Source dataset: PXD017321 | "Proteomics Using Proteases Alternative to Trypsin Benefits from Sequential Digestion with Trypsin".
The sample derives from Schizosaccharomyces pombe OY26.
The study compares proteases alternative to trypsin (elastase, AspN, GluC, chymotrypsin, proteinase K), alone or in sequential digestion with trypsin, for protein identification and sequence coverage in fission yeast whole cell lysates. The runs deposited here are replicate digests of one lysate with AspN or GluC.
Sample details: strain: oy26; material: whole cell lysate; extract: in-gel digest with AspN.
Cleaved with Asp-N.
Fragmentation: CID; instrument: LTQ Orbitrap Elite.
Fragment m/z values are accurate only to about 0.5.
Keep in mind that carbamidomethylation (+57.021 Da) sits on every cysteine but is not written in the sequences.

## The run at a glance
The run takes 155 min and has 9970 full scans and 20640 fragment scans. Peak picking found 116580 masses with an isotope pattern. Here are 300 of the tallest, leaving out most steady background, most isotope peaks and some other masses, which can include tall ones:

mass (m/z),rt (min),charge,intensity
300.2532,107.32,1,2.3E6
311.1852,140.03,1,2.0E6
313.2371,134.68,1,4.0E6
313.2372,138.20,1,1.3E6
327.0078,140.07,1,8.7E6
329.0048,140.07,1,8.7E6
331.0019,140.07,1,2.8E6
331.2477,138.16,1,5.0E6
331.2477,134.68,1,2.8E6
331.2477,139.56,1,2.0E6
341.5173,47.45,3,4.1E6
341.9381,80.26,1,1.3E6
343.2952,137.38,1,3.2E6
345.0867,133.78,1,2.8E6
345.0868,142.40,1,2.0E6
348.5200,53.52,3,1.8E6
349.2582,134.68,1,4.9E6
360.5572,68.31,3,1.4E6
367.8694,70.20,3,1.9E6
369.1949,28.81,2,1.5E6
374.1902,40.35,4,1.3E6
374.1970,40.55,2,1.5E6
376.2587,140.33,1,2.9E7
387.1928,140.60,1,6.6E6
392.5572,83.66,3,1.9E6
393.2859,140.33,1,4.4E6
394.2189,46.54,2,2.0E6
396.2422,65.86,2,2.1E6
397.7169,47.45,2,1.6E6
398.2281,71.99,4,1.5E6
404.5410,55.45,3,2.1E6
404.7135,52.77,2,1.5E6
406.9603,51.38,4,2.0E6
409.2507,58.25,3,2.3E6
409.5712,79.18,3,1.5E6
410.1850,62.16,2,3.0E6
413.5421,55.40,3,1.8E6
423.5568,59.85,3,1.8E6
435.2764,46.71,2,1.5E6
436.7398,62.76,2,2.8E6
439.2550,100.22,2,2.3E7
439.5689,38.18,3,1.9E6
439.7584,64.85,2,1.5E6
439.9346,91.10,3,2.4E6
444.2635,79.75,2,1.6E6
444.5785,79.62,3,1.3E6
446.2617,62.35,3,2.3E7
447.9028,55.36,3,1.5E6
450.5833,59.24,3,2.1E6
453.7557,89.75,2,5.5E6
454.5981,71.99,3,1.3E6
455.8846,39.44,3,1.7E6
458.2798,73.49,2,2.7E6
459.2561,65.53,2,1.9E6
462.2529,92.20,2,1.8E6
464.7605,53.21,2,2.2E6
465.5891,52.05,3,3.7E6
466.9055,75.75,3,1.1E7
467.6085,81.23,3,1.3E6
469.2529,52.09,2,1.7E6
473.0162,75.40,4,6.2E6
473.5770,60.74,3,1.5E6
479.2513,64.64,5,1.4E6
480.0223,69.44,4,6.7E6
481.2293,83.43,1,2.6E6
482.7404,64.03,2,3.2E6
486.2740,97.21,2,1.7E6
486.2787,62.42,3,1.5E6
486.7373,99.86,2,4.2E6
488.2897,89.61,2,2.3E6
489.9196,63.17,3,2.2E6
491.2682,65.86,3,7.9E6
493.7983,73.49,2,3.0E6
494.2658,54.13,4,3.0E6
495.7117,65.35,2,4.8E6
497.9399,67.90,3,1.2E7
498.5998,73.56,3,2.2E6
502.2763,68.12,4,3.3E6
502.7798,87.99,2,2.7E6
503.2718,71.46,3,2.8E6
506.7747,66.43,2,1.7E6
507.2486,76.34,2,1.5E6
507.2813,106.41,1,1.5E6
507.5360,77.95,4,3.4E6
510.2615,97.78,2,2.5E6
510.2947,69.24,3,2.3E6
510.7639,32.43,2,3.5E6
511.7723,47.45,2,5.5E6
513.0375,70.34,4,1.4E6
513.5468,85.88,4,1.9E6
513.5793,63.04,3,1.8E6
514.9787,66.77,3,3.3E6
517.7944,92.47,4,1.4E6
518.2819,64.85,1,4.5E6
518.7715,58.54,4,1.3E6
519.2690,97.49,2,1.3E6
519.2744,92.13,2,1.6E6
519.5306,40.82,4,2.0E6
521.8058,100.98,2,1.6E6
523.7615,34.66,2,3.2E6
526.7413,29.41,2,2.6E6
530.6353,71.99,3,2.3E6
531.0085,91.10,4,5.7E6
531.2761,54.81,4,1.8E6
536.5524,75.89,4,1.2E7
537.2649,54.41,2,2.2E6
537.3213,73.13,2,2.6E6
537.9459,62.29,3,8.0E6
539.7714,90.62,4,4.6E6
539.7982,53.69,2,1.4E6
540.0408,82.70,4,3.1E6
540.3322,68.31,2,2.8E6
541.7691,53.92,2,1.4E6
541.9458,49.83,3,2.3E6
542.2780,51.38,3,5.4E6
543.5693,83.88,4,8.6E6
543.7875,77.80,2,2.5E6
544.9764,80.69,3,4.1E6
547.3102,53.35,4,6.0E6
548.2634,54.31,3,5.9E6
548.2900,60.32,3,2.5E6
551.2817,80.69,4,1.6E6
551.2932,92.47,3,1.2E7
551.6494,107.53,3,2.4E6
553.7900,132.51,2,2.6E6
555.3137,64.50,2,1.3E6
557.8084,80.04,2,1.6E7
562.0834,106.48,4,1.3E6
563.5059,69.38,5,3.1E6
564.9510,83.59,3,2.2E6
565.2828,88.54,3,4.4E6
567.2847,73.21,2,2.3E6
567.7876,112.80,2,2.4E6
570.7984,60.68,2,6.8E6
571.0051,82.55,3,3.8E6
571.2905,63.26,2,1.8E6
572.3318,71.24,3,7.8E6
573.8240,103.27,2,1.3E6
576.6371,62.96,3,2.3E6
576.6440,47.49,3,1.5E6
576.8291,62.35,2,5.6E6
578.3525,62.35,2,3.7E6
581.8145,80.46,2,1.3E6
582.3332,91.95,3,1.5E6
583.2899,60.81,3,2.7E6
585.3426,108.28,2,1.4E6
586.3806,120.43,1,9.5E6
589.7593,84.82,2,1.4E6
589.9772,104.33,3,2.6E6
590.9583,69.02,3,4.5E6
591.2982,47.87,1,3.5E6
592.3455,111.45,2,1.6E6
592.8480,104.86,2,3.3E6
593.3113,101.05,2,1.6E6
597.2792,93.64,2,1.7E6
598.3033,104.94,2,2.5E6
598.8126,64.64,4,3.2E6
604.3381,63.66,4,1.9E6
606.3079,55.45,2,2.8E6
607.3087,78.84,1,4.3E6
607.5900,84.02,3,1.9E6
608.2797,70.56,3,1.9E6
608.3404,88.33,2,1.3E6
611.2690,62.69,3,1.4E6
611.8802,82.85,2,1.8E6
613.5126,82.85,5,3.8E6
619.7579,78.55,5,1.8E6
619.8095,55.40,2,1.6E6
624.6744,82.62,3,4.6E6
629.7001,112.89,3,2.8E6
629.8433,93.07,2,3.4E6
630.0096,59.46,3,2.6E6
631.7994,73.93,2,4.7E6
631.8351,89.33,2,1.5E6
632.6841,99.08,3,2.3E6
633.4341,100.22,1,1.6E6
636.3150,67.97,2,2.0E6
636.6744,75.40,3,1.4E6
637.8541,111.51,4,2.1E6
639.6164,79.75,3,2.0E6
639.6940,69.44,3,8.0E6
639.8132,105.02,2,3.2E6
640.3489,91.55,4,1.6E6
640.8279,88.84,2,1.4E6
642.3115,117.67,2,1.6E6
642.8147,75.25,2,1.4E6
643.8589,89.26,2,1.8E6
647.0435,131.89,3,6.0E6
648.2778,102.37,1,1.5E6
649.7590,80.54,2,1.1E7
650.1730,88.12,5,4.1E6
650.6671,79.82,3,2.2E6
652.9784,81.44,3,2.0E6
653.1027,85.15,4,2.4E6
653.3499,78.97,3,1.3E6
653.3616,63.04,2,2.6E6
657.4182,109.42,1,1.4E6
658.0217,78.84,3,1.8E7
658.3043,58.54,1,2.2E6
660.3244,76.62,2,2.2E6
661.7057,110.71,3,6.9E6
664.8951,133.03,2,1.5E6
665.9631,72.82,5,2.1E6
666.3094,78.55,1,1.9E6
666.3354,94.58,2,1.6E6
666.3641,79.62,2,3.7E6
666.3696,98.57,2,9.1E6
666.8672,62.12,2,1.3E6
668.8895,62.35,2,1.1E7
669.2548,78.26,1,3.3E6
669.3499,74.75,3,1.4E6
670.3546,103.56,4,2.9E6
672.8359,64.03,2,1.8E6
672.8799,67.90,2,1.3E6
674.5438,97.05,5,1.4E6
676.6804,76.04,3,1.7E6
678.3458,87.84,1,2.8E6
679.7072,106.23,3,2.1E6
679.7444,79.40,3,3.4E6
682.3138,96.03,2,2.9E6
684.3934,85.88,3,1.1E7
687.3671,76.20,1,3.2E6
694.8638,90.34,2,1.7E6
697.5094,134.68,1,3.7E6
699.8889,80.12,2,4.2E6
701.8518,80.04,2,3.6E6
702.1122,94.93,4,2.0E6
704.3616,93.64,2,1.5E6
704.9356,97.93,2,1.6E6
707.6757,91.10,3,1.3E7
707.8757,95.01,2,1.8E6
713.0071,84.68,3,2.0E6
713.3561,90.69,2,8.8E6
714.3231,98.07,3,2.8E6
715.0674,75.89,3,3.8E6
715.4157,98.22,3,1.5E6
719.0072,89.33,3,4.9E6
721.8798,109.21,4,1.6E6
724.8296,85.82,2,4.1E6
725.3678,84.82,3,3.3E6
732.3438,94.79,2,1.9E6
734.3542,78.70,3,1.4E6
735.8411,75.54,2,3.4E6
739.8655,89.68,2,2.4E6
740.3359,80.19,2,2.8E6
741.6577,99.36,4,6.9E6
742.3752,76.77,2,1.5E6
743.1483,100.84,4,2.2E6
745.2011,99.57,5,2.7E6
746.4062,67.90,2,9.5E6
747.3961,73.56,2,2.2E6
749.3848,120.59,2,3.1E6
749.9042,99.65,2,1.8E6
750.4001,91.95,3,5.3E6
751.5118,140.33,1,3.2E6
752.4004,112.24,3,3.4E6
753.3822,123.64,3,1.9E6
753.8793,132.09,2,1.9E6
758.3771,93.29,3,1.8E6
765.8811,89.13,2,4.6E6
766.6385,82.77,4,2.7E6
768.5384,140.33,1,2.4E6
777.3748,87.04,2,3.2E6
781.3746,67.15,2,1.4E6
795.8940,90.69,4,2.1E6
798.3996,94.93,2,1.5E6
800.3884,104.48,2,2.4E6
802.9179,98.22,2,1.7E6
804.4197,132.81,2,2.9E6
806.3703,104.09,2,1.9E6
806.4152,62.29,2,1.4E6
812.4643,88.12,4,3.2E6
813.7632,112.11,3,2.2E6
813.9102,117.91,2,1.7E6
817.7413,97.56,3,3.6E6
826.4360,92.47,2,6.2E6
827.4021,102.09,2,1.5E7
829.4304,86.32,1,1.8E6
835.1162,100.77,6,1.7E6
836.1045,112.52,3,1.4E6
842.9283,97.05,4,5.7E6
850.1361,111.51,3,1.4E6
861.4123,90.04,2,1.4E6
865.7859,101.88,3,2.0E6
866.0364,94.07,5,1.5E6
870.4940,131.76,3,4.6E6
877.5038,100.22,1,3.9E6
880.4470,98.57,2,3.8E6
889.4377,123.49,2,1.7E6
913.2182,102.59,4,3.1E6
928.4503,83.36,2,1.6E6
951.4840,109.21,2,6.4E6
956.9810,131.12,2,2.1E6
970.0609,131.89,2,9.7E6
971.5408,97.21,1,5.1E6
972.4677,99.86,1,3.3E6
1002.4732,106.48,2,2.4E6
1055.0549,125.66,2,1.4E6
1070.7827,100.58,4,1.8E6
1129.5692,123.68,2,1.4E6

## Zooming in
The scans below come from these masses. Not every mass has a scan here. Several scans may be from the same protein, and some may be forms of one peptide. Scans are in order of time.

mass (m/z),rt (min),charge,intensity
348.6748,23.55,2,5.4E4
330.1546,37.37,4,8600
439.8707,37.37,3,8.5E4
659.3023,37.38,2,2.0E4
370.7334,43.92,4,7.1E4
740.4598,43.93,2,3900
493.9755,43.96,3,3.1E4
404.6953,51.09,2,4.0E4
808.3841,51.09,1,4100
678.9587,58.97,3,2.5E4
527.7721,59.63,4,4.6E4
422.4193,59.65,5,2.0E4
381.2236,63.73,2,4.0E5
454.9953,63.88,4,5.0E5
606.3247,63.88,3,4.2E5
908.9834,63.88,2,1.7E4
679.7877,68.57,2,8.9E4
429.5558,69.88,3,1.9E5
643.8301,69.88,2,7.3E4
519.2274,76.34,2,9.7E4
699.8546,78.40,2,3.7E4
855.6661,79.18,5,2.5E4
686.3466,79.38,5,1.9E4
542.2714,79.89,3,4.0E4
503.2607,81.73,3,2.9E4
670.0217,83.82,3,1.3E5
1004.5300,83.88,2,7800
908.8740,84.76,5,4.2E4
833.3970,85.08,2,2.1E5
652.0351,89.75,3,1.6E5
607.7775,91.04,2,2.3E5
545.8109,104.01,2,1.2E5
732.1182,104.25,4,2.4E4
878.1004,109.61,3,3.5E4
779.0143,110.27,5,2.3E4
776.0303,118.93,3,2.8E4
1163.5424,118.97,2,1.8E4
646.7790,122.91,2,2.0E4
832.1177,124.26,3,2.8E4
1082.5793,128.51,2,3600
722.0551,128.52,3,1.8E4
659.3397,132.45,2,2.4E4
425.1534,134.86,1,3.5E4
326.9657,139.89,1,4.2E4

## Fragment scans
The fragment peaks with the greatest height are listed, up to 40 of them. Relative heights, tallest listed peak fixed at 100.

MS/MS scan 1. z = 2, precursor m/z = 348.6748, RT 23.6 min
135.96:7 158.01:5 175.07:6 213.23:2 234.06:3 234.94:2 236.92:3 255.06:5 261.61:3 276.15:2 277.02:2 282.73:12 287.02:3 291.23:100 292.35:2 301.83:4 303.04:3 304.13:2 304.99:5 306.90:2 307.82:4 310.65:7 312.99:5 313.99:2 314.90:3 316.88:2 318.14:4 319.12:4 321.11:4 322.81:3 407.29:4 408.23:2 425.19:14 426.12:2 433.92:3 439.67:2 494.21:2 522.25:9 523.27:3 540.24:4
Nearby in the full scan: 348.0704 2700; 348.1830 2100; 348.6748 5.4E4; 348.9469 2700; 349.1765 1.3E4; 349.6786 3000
Plausible peptides: not identified

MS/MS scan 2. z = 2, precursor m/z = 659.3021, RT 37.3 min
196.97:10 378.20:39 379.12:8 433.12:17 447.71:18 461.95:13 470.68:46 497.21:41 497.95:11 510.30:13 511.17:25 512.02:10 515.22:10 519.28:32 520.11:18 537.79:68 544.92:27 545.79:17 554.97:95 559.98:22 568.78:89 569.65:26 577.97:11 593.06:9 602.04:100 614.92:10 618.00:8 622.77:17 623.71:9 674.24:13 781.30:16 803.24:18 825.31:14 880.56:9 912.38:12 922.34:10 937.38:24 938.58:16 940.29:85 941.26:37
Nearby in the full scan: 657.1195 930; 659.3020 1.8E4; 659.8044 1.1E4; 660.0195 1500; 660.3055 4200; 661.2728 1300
Plausible peptides:
  DGAHGVHEHPVY (0.99)
Source protein: Zinc-regulated transporter 1 (zrt1, O94639)
Ion assignments: 378.20: y3; 379.12: y3 13C; 470.68: b9^2+; 497.21: y4-H2O; 515.22: y4; 519.28: b10^2+; 537.79: y9^2+; 568.78: b11^2+; 602.04: y11^2+; 674.24: b7; 781.30: y6; 803.24: b8; 912.38: a9; 922.34: b9-H2O; 937.38: y8; 940.29: b9; 941.26: b9 13C

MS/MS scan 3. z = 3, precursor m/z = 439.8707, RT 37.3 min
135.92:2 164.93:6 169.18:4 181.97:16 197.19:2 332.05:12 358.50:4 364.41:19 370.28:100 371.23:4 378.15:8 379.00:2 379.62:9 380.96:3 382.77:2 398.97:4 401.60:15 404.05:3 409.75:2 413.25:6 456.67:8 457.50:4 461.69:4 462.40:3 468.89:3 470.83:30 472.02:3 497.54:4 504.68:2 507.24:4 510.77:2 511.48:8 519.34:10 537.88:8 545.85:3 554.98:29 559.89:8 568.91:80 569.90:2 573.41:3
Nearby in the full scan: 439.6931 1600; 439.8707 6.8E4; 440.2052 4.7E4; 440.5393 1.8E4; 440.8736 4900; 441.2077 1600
The same neutral mass as scan 2, at another charge and at about the same time. Recurring here: scan 2's b9^2+, b10^2+, b11^2+, y3 and y9^2+.
Plausible peptides:
  DGAHGVHEHPVY (0.99)
Source protein: Zinc-regulated transporter 1 (zrt1, O94639)
Ion assignments: 135.92: immonium Y; 181.97: y1; 378.15: y3; 379.00: y3 13C; 379.62: b11^3+; 470.83: b9^2+; 519.34: b10^2+; 537.88: y9^2+; 559.89: b11-H2O^2+; 568.91: b11^2+; 573.41: y10^2+

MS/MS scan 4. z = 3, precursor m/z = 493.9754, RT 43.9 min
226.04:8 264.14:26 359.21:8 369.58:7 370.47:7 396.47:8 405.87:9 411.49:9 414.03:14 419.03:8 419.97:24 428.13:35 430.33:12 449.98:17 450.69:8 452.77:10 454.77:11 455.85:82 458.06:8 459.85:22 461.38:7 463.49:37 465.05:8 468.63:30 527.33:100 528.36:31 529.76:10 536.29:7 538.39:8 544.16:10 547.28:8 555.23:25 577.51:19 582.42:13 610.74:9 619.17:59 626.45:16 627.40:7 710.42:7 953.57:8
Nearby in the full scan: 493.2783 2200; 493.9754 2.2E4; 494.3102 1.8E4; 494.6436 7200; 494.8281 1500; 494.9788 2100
Plausible peptides:
  DKQKRVVVPAALR (0.99)
Source protein: Large ribosomal subunit protein uL13A (rpl1602, O42848) (or a close relative)
Ion assignments: 226.04: b2-H2O; 264.14: y5^2+; 359.21: y3; 419.03: b7-H2O^2+; 428.13: b7^2+; 430.33: y4; 455.85: y12^3+; 527.33: y5; 528.36: y5 13C; 555.23: y10^2+; 619.17: y11^2+; 626.45: y6; 627.40: y6 13C; 953.57: b8

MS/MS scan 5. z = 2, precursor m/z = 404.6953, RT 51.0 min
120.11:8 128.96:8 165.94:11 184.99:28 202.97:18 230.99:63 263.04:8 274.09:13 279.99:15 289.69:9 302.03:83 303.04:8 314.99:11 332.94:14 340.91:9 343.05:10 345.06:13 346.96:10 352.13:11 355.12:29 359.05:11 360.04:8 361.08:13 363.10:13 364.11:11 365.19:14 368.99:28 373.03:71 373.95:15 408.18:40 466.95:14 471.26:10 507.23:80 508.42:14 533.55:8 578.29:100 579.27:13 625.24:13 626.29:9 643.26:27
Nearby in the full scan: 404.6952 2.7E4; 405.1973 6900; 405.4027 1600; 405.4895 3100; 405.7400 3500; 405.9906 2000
Plausible peptides:
  DDAVKNF (0.99)
Source protein: Probable mitochondrial import receptor subunit tom70 (tom70, O14217)
Ion assignments: 120.11: immonium F; 165.94: y1; 202.97: a2; 230.99: b2; 263.04: y2-NH3; 274.09: a3; 279.99: y2; 289.69: y5^2+; 302.03: b3; 408.18: y3; 507.23: y4; 508.42: y4 13C; 578.29: y5; 579.27: y5 13C; 625.24: b6-H2O; 643.26: b6

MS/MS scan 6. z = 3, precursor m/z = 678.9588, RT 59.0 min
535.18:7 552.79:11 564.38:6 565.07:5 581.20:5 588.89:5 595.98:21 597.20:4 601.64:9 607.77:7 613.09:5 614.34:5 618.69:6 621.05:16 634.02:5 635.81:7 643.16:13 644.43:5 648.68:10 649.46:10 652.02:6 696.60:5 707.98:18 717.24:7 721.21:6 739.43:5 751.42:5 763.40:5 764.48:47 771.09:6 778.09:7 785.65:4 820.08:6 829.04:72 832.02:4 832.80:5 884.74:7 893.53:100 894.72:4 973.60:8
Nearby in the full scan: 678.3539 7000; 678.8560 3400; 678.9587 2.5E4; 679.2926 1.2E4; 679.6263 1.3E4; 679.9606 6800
Plausible peptides:
  DGAHGVHEHPVYDIEECA (0.90)
Source protein: Zinc-regulated transporter 1 (zrt1, O94639)
Ion assignments: 595.98: b16^3+; 621.05: y5; 649.46: b17^3+; 707.98: b13^2+; 764.48: b14^2+; 829.04: b15^2+; 893.53: b16^2+; 973.60: b17^2+

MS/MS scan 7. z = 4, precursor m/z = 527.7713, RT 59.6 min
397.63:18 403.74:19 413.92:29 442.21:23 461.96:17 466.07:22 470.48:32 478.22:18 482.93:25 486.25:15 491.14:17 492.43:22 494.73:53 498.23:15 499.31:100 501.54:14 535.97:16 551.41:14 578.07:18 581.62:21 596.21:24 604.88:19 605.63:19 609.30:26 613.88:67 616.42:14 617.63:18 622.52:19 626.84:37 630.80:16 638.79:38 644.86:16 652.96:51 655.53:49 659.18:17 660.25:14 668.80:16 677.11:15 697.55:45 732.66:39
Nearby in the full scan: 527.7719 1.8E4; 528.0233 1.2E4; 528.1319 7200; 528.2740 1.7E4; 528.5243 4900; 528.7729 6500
Plausible peptides:
  DDKNWIKHTLTWQHKTG (0.99)
Source protein: Probable succinate dehydrogenase [ubiquinone] flavoprotein subunit, mitochondrial (sdh1, Q9UTJ7)
Ion assignments: 442.21: y4; 604.88: y10^2+; 659.18: b5; 677.11: b11^2+

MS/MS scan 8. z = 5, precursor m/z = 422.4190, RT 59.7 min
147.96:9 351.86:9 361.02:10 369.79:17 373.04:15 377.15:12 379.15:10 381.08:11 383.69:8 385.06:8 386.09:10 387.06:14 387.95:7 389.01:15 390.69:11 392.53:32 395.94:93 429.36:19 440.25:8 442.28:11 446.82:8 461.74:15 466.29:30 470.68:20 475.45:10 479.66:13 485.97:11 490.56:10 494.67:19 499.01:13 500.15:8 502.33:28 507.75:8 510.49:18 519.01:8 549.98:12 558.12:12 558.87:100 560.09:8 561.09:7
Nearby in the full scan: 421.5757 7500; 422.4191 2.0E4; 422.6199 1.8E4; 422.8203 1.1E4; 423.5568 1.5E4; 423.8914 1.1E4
Plausible peptides:
  DDKNWIKHTLTWQHKTG (0.90)
Source protein: Probable succinate dehydrogenase [ubiquinone] flavoprotein subunit, mitochondrial (sdh1, Q9UTJ7)
Ion assignments: 442.28: y4; 485.97: y8^2+

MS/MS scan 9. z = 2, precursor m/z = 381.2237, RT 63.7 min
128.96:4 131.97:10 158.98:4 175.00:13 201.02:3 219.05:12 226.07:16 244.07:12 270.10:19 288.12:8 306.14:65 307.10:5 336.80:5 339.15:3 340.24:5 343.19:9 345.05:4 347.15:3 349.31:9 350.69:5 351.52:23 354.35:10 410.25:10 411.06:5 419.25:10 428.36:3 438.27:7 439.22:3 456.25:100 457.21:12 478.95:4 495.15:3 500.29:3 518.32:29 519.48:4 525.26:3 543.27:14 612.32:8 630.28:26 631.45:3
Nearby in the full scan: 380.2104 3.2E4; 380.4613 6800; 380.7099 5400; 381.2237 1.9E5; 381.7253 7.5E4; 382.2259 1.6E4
Plausible peptides:
  DKVLSSL (0.55)
  KDVISSL (0.25)
  GATLLSSL (0.15)
The fragments do not clearly separate these candidates.
Source protein: Peroxisomal membrane associated protein 20 (pmp20, O14313), if the peptide is right
Ion assignments, assuming the first: 131.97: y1; 219.05: y2; 226.07: b2-H2O; 244.07: b2; 288.12: y3-H2O; 306.14: y3; 343.19: b3; 419.25: y4; 438.27: b4-H2O; 456.25: b4; 457.21: b4 13C; 500.29: y5-H2O; 518.32: y5; 519.48: y5 13C; 525.26: b5-H2O; 543.27: b5; 612.32: b6-H2O; 630.28: b6; 631.45: b6 13C

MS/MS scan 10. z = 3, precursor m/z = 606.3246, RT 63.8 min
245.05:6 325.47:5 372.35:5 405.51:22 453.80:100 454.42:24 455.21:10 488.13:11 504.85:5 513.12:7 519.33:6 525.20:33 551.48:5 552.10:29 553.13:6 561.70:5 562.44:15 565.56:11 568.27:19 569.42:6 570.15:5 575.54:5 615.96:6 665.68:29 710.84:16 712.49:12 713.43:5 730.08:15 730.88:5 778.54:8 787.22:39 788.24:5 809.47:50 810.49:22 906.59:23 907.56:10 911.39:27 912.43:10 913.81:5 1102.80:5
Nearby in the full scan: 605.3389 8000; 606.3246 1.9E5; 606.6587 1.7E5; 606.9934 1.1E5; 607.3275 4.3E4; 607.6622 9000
Plausible peptides:
  DENEVKPVPPFKRVY (0.99)
Source protein: Probable succinate dehydrogenase [ubiquinone] flavoprotein subunit, mitochondrial (sdh1, Q9UTJ7)
Ion assignments: 245.05: b2; 405.51: y6^2+; 453.80: y7^2+; 488.13: b4; 504.85: b9^2+; 513.12: b13^3+; 525.20: y13^3+; 552.10: y9^2+; 565.56: y4; 568.27: y14^3+; 570.15: b5-NH3; 615.96: y10^2+; 665.68: y11^2+; 712.49: y5; 713.43: y5 13C; 730.08: y12^2+; 787.22: y13^2+; 809.47: y6; 810.49: y6 13C; 906.59: y7; 907.56: y7 13C; 911.39: b8; 912.43: b8 13C; 1102.80: y9

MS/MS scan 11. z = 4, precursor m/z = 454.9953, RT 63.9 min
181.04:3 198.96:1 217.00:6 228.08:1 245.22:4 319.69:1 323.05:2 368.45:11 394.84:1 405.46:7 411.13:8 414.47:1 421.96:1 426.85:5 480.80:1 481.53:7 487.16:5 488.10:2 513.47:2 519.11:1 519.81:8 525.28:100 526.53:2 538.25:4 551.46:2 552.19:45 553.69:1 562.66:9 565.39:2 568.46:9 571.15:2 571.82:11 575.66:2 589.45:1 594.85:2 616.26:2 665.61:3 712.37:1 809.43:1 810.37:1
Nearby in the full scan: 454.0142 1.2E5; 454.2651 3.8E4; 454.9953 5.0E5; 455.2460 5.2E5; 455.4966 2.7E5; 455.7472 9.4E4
Same neutral mass as scan 10, at another charge and at about the same time. Recurring here: that scan's b2, y4, y9^2+, y11^2+, y13^3+ and y14^3+.
Plausible peptides:
  DENEVKPVPPFKRVY (0.99)
Source protein: Probable succinate dehydrogenase [ubiquinone] flavoprotein subunit, mitochondrial (sdh1, Q9UTJ7)
Ion assignments: 217.00: a2; 245.22: b2; 368.45: y9^3+; 411.13: y10^3+; 487.16: y12^3+; 525.28: y13^3+; 552.19: y9^2+; 565.39: y4; 568.46: y14^3+; 665.61: y11^2+

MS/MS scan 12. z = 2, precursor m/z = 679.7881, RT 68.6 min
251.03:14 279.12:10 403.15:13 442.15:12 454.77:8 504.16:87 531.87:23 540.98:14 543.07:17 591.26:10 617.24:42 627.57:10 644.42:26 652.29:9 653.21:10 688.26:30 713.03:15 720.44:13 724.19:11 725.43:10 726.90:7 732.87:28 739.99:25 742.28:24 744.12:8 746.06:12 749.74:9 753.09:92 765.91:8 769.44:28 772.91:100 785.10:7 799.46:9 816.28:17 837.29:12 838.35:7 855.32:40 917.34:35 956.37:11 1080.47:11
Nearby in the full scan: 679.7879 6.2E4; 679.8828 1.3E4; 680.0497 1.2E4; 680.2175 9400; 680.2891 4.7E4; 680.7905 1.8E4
Plausible peptides:
  DYYTQAITCSH (0.99)
Source protein: Probable mitochondrial import receptor subunit tom70 (tom70, O14217)
Ion assignments: 251.03: a2; 279.12: b2; 403.15: y3; 442.15: b3; 504.16: y4; 531.87: y9-H2O^2+; 540.98: y9^2+; 543.07: b4; 617.24: y5; 653.21: b5-H2O; 688.26: y6; 724.19: b6-H2O; 742.28: b6; 816.28: y7; 837.29: b7-H2O; 855.32: b7; 917.34: y8; 956.37: b8; 1080.47: y9

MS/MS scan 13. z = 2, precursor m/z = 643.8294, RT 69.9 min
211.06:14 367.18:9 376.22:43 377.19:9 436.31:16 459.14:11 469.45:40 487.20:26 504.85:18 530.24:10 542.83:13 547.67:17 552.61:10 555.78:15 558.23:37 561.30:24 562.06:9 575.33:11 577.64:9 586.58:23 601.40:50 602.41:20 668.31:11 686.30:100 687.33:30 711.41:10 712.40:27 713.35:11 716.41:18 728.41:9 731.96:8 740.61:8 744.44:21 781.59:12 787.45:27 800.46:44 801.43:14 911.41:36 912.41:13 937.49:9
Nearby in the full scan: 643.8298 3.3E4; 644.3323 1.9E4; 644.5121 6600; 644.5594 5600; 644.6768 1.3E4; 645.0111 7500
Plausible peptides:
  DSFHAQPKPLF (0.99)
Source protein: Probable mitochondrial import receptor subunit tom70 (tom70, O14217)
Ion assignments: 376.22: y3; 377.19: y3 13C; 459.14: a4; 469.45: y8^2+; 487.20: b4; 504.85: b9^2+; 530.24: a5; 542.83: y9^2+; 558.23: b5; 561.30: b10^2+; 586.58: y10^2+; 601.40: y5; 602.41: y5 13C; 668.31: b6-H2O; 686.30: b6; 687.33: b6 13C; 711.41: y6-H2O; 712.40: y6-NH3; 713.35: y6-NH3 13C; 800.46: y7; 801.43: y7 13C; 911.41: b8; 912.41: b8 13C; 937.49: y8

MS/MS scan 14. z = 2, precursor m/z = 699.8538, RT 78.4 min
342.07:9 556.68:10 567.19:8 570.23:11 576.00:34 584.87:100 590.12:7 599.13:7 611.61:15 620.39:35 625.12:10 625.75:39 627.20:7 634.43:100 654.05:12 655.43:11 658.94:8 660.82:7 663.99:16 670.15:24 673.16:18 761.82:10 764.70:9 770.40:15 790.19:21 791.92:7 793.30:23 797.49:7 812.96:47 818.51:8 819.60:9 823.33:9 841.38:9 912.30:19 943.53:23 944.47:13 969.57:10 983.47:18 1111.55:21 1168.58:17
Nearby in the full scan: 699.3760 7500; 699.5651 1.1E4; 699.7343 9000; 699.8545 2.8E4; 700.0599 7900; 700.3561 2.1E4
Plausible peptides:
  DPLAHGSYAAQGVL (0.90)
Source protein: Zinc-regulated transporter 1 (zrt1, O94639)
Ion assignments: 584.87: b12^2+ or y12-H2O^2+; 634.43: b13^2+; 823.33: b8-H2O; 841.38: b8; 912.30: b9; 983.47: b10; 1111.55: b11; 1168.58: b12

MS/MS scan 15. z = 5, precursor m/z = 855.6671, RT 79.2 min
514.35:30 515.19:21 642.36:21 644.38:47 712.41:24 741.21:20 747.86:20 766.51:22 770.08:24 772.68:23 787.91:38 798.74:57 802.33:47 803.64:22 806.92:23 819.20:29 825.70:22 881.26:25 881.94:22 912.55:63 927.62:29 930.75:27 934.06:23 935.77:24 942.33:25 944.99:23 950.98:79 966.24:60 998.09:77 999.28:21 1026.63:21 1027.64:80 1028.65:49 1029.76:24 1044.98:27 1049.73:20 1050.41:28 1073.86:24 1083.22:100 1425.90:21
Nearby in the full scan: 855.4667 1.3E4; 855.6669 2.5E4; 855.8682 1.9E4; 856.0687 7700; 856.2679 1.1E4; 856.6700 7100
Plausible peptides: no reliable match

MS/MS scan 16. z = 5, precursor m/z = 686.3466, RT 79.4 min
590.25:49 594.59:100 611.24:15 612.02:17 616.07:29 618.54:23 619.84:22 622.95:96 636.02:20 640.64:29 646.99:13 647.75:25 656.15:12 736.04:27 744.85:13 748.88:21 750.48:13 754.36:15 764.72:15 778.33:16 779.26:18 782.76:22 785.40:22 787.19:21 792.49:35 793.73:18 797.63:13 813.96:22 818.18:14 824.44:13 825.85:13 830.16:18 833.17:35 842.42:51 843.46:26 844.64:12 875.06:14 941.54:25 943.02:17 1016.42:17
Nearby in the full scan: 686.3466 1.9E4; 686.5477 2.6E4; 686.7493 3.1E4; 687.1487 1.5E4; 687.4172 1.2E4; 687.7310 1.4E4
Plausible peptides:
  DKAKESCLGSFSSPSVNARTHNLVGTFKFVSG (0.90)
Source protein: Probable mitochondrial import receptor subunit tom70 (tom70, O14217)
Ion assignments: 622.95: b18^3+; 785.40: y7; 833.17: y24^3+; 842.42: y8; 843.46: y8 13C; 941.54: y9

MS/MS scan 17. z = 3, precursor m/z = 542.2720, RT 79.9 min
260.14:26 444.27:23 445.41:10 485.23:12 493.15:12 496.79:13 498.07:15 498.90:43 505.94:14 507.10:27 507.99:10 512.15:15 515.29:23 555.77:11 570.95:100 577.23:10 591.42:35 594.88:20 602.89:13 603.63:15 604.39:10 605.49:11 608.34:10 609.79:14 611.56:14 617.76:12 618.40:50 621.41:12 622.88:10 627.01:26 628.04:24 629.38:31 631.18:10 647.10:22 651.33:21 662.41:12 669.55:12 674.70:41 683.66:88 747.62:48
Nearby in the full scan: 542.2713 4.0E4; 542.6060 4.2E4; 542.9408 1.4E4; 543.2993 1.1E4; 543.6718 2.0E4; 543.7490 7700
Plausible peptides:
  DSKGSMENFNAAIKL (0.99)
Source protein: Probable mitochondrial import receptor subunit tom70 (tom70, O14217)
Ion assignments: 260.14: y2; 444.27: y4; 498.90: b9^2+; 515.29: y5; 555.77: b10^2+; 591.42: b11^2+; 627.01: b12^2+; 629.38: y6; 683.66: b13^2+; 747.62: b14^2+

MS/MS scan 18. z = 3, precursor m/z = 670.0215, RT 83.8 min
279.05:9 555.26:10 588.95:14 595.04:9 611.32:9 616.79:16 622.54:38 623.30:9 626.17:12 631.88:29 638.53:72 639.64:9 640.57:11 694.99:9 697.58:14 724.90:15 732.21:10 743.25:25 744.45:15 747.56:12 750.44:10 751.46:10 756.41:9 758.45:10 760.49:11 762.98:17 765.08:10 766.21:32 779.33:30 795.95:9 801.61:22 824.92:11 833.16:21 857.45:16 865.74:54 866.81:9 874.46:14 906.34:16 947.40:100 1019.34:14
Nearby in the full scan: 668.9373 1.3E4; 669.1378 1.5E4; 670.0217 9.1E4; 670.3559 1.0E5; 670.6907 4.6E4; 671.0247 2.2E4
Plausible peptides:
  [Acetyl]-SDDRINYLKNKLVQYP (0.99)
Source protein: Adenine phosphoribosyltransferase (apt1, O42842)
Ion assignments: 279.05: y2; 588.95: y14^3+; 611.32: b5-H2O; 622.54: b10-H2O^2+; 743.25: b6; 801.61: b13^2+; 824.92: y13^2+; 865.74: b14^2+; 906.34: b7; 947.40: b15^2+; 1019.34: b8

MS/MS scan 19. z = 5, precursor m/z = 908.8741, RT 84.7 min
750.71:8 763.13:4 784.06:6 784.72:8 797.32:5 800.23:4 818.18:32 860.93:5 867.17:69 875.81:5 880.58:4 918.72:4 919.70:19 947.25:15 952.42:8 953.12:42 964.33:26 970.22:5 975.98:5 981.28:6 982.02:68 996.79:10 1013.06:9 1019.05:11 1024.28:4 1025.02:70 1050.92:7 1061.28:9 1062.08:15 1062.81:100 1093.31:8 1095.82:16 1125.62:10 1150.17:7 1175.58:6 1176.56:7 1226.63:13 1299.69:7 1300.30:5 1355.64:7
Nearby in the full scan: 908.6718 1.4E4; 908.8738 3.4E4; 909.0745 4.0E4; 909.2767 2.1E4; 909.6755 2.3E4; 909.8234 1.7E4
Plausible peptides:
  DDLTQM[Oxidation]AKIISTRRGKSGDNFVYLFELAKCLRHLSPESK (0.90)
Source protein: Glutathione-specific gamma-glutamylcyclotransferase (SPBC31F10.03, P87305)
Ion assignments: 784.72: b21^3+; 797.32: y7; 818.18: y20^3+; 947.25: y24^3+; 1095.82: y18^2+; 1226.63: y10

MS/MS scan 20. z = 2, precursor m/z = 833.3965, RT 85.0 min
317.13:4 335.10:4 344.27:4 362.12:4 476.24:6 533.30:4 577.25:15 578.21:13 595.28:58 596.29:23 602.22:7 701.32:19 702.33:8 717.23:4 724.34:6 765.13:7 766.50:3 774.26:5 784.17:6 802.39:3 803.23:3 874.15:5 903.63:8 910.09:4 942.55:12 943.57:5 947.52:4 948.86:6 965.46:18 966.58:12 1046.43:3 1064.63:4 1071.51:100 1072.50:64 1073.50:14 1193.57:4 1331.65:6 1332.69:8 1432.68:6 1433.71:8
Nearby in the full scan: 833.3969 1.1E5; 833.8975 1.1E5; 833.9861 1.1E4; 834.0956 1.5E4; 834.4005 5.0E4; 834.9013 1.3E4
Plausible peptides:
  DDLEEVKLEPYTNT (0.99)
Source protein: Zinc-regulated transporter 1 (zrt1, O94639)
Ion assignments: 317.13: y3-H2O; 335.10: y3; 344.27: b3; 577.25: y5-H2O; 595.28: y5; 596.29: y5 13C; 602.22: b5; 701.32: b6; 702.33: b6 13C; 724.34: y6; 942.55: b8; 943.57: b8 13C; 947.52: y8-H2O; 965.46: y8; 966.58: y8 13C; 1064.63: y9; 1071.51: b9; 1072.50: b9 13C; 1193.57: y10; 1331.65: b11; 1432.68: b12

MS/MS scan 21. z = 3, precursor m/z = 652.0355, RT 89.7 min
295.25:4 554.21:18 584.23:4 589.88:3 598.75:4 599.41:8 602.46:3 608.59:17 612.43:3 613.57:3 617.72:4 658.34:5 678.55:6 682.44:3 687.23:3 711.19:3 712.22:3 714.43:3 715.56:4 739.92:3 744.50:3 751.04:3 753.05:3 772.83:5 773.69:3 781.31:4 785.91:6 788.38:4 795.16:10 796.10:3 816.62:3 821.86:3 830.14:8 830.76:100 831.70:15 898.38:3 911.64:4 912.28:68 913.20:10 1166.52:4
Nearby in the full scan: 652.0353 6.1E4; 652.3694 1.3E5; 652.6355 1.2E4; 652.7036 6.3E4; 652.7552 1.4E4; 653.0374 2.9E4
Plausible peptides:
  DRKFIQPYIRLSAAYL (0.90)
Source protein: Probable mitochondrial import receptor subunit tom70 (tom70, O14217)
Ion assignments: 295.25: y2; 554.21: b14^3+; 608.59: b15^3+; 788.38: b6; 795.16: b13^2+; 830.76: b14^2+; 912.28: b15^2+; 1166.52: y10

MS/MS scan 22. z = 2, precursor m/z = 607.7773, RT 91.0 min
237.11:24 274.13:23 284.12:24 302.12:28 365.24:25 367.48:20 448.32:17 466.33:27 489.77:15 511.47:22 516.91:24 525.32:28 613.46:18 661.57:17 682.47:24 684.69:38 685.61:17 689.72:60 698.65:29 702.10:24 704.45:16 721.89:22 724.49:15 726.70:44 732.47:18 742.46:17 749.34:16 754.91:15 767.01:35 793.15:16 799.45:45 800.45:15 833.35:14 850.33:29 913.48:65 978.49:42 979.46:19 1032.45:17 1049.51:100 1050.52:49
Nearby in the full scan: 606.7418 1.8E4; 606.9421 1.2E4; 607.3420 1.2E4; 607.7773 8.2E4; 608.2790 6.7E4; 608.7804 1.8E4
Plausible peptides:
  DWNGEFTKAF (0.99)
Source protein: Peroxisomal membrane associated protein 20 (pmp20, O14313)
Ion assignments: 237.11: y2; 274.13: a2; 284.12: b2-H2O; 302.12: b2; 365.24: y3; 448.32: y4-H2O or y8-H2O^2+; 466.33: y4; 489.77: b8^2+; 525.32: b9^2+; 613.46: y5; 742.46: y6; 749.34: b6; 799.45: y7; 800.45: y7 13C; 833.35: b7-NH3; 850.33: b7; 913.48: y8; 978.49: b8; 979.46: b8 13C; 1032.45: b9-NH3; 1049.51: b9; 1050.52: b9 13C

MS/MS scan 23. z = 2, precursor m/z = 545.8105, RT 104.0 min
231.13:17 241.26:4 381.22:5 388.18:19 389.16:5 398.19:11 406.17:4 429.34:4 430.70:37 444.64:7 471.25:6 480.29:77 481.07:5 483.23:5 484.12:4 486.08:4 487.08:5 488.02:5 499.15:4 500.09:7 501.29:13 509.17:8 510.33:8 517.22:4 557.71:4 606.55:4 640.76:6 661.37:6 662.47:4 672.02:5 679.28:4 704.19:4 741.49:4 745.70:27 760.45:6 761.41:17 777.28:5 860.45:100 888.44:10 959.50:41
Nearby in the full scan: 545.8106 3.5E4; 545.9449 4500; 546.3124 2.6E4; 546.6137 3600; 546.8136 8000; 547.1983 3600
Plausible peptides:
  [Acetyl]-SEFQKVVVI (0.99)
Source protein: Large ribosomal subunit protein uL13A (rpl1602, O42848) (or a close relative)
Ion assignments: 231.13: y2 or a2; 241.26: b2-H2O; 388.18: b3-H2O; 389.16: b3-H2O 13C; 406.17: b3; 429.34: y4; 430.70: b7^2+; 480.29: b8^2+; 517.22: b4-NH3; 761.41: b6; 860.45: b7; 959.50: b8

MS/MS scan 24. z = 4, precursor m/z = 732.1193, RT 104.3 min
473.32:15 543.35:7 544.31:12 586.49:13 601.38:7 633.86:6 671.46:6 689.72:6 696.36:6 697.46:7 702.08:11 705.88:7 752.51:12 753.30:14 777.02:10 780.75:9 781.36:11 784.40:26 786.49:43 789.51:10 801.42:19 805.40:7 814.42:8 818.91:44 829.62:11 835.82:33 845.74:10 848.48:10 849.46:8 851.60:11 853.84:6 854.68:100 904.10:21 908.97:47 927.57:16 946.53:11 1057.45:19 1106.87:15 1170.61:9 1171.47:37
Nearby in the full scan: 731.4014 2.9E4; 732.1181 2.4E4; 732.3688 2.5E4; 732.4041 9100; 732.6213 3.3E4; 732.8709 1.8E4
Plausible peptides:
  DSYGFTPLHFALAEGHPDVGVELVRAGA (0.90)
Source protein: Ankyrin repeat-containing protein C6C3.08 (SPAC6C3.08, Q10311)
Ion assignments: 473.32: y5; 543.35: y11^2+; 586.49: y6; 671.46: b6; 697.46: y7-H2O; 752.51: y22^3+; 753.30: y15^2+; 786.49: y23^3+; 814.42: y8; 845.74: y17^2+; 851.60: b24^3+; 908.97: y26^3+; 1170.61: b22^2+

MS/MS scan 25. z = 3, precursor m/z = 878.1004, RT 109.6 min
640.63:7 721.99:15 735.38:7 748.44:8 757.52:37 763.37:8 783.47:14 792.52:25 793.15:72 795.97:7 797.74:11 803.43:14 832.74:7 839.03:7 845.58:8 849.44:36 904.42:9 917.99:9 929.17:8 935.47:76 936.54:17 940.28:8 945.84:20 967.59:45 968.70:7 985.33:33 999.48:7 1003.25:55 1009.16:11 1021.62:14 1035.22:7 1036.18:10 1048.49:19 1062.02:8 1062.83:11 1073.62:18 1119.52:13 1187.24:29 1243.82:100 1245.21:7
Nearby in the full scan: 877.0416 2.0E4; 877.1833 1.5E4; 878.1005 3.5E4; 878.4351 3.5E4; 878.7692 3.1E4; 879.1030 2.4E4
Plausible peptides:
  DPIFFSNRAACYAAIGDFEQVIK (0.99)
Source protein: Probable mitochondrial import receptor subunit tom70 (tom70, O14217)
Ion assignments: 721.99: b12^2+; 757.52: y13^2+ or b13^2+; 763.37: y6; 793.15: y14^2+ or b14^2+; 803.43: b7-H2O; 849.44: b15^2+; 935.47: y8; 936.54: y8 13C; 1009.16: b18^2+; 1048.49: y9 or b9; 1073.62: b19^2+; 1119.52: b10 or y10; 1187.24: b21^2+; 1243.82: b22^2+

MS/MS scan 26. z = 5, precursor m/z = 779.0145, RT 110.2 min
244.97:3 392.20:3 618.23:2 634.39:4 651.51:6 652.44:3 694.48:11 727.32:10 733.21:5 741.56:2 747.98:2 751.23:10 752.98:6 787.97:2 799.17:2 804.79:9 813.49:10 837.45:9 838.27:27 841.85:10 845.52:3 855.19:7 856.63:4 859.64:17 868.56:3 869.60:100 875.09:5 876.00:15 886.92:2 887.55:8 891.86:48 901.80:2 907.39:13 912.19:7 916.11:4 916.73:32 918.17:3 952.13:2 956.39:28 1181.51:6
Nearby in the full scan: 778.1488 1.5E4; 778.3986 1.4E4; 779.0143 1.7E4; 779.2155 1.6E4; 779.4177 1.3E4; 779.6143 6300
Plausible peptides:
  DLVEALELRNLLTCAVQTANAALNRKESRGAHARE isolated at M+1 (0.55)
Source protein: Probable succinate dehydrogenase [ubiquinone] flavoprotein subunit, mitochondrial (sdh1, Q9UTJ7), if the peptide is right
Ion assignments: 651.51: y18^3+; 694.48: y19^3+; 727.32: y20^3+; 751.23: y21^3+; 856.63: b15^2+; 869.60: y24-H2O^3+; 907.39: y25-H2O^3+

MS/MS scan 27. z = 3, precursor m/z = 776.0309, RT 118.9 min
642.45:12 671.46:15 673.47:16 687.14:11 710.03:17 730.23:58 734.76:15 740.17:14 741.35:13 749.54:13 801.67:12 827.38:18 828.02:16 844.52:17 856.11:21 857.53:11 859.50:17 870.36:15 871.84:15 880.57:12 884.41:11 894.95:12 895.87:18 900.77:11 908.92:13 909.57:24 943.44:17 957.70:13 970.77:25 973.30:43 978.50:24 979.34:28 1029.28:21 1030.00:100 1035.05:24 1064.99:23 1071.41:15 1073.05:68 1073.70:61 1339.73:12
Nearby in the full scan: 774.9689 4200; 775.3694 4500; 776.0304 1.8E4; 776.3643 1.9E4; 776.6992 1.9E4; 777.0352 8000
Plausible peptides:
  DAALAEAYEYLEKGEYQLSY (0.99)
Source protein: Probable mitochondrial import receptor subunit tom70 (tom70, O14217)
Ion assignments: 642.45: b7; 673.47: y5; 734.76: b13^2+; 827.38: b15^2+; 859.50: y7; 908.92: b16^2+; 973.30: b17^2+; 978.50: y16^2+; 1035.05: y17^2+; 1073.05: b19^2+; 1339.73: b12

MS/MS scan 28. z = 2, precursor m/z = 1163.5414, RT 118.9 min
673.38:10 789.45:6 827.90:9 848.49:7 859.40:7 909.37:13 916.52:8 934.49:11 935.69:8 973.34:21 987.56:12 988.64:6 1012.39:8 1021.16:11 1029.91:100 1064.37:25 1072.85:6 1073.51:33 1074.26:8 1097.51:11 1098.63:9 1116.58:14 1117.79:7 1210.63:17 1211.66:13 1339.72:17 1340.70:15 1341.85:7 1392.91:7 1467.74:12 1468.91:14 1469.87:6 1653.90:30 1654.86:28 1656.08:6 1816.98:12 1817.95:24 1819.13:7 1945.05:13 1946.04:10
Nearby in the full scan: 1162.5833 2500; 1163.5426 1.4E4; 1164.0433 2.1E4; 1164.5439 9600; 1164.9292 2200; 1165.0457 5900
The same neutral mass as scan 27, in a different charge state and at about the same time. The peaks in common include scan 27's b12, y5 and y7.
Plausible peptides:
  DAALAEAYEYLEKGEYQLSY (0.99)
Source protein: Probable mitochondrial import receptor subunit tom70 (tom70, O14217)
Ion assignments: 673.38: y5; 859.40: y7; 916.52: b9-H2O; 934.49: b9; 987.56: y8; 988.64: y8 13C; 1029.91: b18^2+; 1097.51: b10; 1098.63: b10 13C; 1116.58: y9; 1210.63: b11; 1339.72: b12; 1340.70: b12 13C; 1392.91: y11; 1467.74: b13; 1653.90: b15; 1654.86: b15 13C; 1816.98: b16; 1945.05: b17; 1946.04: b17 13C

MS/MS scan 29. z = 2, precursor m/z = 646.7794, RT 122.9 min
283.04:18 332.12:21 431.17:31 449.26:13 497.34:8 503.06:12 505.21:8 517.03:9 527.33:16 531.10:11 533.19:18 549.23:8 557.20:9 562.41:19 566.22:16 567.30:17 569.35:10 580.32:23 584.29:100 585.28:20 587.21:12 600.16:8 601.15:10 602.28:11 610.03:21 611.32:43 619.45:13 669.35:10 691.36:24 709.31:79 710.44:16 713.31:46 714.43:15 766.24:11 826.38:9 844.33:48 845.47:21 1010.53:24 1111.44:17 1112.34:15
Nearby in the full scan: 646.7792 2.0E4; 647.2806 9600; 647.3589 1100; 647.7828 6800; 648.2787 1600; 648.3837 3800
Plausible peptides: unidentified

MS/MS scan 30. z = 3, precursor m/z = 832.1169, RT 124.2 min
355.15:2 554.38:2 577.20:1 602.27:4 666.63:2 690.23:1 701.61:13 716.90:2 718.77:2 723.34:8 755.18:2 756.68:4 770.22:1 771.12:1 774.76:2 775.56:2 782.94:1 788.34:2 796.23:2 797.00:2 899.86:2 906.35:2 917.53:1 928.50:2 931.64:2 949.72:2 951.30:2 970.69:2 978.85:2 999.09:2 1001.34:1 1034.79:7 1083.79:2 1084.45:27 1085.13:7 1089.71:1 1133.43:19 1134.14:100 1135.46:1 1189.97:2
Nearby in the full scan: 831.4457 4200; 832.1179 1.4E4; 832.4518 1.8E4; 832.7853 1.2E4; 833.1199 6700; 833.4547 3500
Plausible peptides:
  DIHFSPTGLICLENTIKGAVVPL (0.90)
Source protein: Probable low-specificity L-threonine aldolase (gly1, O13940)
Ion assignments: 723.34: b20^3+; 1034.79: b19^2+; 1084.45: b20^2+; 1133.43: y21^2+ or b21^2+

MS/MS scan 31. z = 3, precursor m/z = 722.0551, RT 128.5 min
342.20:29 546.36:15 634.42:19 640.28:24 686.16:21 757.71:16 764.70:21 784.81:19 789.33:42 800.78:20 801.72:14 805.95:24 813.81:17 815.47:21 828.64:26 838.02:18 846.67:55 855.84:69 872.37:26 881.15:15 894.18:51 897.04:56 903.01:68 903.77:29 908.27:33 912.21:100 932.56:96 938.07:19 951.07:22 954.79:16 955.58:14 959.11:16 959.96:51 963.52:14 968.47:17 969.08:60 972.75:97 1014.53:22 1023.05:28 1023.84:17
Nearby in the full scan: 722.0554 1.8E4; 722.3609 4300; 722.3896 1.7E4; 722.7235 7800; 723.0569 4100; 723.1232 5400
Plausible peptides:
  DLLLDFEQALRKASTLETT (0.99)
Source protein: Deadenylation-dependent mRNA-decapping factor pdc2 (pdc2, O42958)
Ion assignments: 342.20: b3; 546.36: y5-H2O; 757.71: b13^2+; 846.67: b7 or y15-H2O^2+; 855.84: y15^2+; 908.27: b16^2+; 912.21: y16^2+; 963.52: b17-H2O^2+; 968.47: y17^2+; 972.75: b17^2+; 1023.05: b18^2+

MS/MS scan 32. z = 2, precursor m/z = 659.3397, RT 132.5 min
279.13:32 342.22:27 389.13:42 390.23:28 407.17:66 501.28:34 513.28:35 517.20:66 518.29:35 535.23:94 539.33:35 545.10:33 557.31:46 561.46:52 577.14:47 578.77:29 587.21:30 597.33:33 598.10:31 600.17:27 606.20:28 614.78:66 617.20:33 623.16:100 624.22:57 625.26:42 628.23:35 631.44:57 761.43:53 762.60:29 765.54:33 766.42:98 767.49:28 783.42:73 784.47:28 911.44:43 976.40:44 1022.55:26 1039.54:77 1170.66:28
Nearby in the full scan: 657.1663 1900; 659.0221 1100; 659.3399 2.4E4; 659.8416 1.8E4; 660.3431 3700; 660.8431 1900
Plausible peptides:
  DLLNTLLQQME (0.99)
Source protein: Ubiquitin thioesterase otu2 (otu2, Q9UUK3)
Ion assignments: 279.13: y2; 342.22: b3; 407.17: y3; 535.23: y4; 557.31: b5; 761.43: y6; 762.60: y6 13C; 783.42: b7; 784.47: b7 13C; 911.44: b8; 976.40: y8; 1022.55: b9-NH3; 1039.54: b9; 1170.66: b10

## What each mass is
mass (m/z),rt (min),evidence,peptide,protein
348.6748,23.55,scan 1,unassigned,-
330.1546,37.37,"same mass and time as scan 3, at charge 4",DGAHGVHEHPVY,zrt1
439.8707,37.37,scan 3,DGAHGVHEHPVY,zrt1
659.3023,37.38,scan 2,DGAHGVHEHPVY,zrt1
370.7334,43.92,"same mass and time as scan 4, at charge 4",DKQKRVVVPAALR,rpl1602 (or a close relative)
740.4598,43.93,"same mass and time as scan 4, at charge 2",DKQKRVVVPAALR,rpl1602 (or a close relative)
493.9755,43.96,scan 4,DKQKRVVVPAALR,rpl1602 (or a close relative)
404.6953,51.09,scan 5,DDAVKNF,tom70
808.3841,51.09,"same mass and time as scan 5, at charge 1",DDAVKNF,tom70
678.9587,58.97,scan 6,DGAHGVHEHPVYDIEECA,zrt1
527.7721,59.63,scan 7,DDKNWIKHTLTWQHKTG,sdh1
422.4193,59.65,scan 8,DDKNWIKHTLTWQHKTG,sdh1
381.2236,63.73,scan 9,DKVLSSL (uncertain),"pmp20, if the peptide is right"
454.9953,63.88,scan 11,DENEVKPVPPFKRVY,sdh1
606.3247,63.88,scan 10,DENEVKPVPPFKRVY,sdh1
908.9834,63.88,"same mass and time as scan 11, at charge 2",DENEVKPVPPFKRVY,sdh1
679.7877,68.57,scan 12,DYYTQAITCSH,tom70
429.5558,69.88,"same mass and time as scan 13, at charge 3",DSFHAQPKPLF,tom70
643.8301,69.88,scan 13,DSFHAQPKPLF,tom70
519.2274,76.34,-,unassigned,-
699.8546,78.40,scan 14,DPLAHGSYAAQGVL,zrt1
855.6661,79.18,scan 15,unassigned,-
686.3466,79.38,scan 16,DKAKESCLGSFSSPSVNARTHNLVGTFKFVSG,tom70
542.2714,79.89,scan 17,DSKGSMENFNAAIKL,tom70
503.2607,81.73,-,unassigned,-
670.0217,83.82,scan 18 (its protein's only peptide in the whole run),[Acetyl]-SDDRINYLKNKLVQYP,apt1 (rests on one peptide)
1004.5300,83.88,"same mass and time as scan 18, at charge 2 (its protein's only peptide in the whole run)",[Acetyl]-SDDRINYLKNKLVQYP,apt1 (rests on one peptide)
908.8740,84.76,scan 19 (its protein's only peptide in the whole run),DDLTQM[Oxidation]AKIISTRRGKSGDNFVYLFELAKCLRHLSPESK,SPBC31F10.03 (rests on one peptide)
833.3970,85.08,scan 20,DDLEEVKLEPYTNT,zrt1
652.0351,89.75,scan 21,DRKFIQPYIRLSAAYL,tom70
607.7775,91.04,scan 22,DWNGEFTKAF,pmp20
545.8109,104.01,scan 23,[Acetyl]-SEFQKVVVI,rpl1602 (or a close relative)
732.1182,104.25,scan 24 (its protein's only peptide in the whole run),DSYGFTPLHFALAEGHPDVGVELVRAGA,SPAC6C3.08 (rests on one peptide)
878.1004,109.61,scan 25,DPIFFSNRAACYAAIGDFEQVIK,tom70
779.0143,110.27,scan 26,DLVEALELRNLLTCAVQTANAALNRKESRGAHARE isolated at M+1 (uncertain),"sdh1, if the peptide is right"
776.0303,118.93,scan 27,DAALAEAYEYLEKGEYQLSY,tom70
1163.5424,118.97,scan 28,DAALAEAYEYLEKGEYQLSY,tom70
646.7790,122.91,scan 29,unassigned,-
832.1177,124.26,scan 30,DIHFSPTGLICLENTIKGAVVPL,gly1
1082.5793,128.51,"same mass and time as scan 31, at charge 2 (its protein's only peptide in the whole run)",DLLLDFEQALRKASTLETT,pdc2 (rests on one peptide)
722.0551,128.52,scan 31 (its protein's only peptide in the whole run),DLLLDFEQALRKASTLETT,pdc2 (rests on one peptide)
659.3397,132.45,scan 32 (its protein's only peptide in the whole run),DLLNTLLQQME,otu2 (rests on one peptide)
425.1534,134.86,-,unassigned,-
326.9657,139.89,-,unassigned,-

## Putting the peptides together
- Scans 2, 3, 6, 14 and 20: 4 peptides of Zinc-regulated transporter 1 (zrt1, O94639). These scans cover residues 191-208, 218-231 and 340-353 of its 408 residues.
- Scans 4 and 23: 2 peptides of Large ribosomal subunit protein uL13A (rpl1602, O42848). These scans cover residues 2-10 and 114-126 of its 197 residues. Each could also come from a close relative.
- Scans 5, 12, 13, 16, 17, 21, 25, 27 and 28: 8 peptides of Probable mitochondrial import receptor subunit tom70 (tom70, O14217). These scans cover residues 172-205, 293-303, 310-392 and 500-506 of its 625 residues.
- Scans 7, 8, 10 and 11: 2 peptides of Probable succinate dehydrogenase [ubiquinone] flavoprotein subunit, mitochondrial (sdh1, Q9UTJ7). These scans cover residues 595-611 and 627-641 of its 641 residues. Scan 26 may belong here too.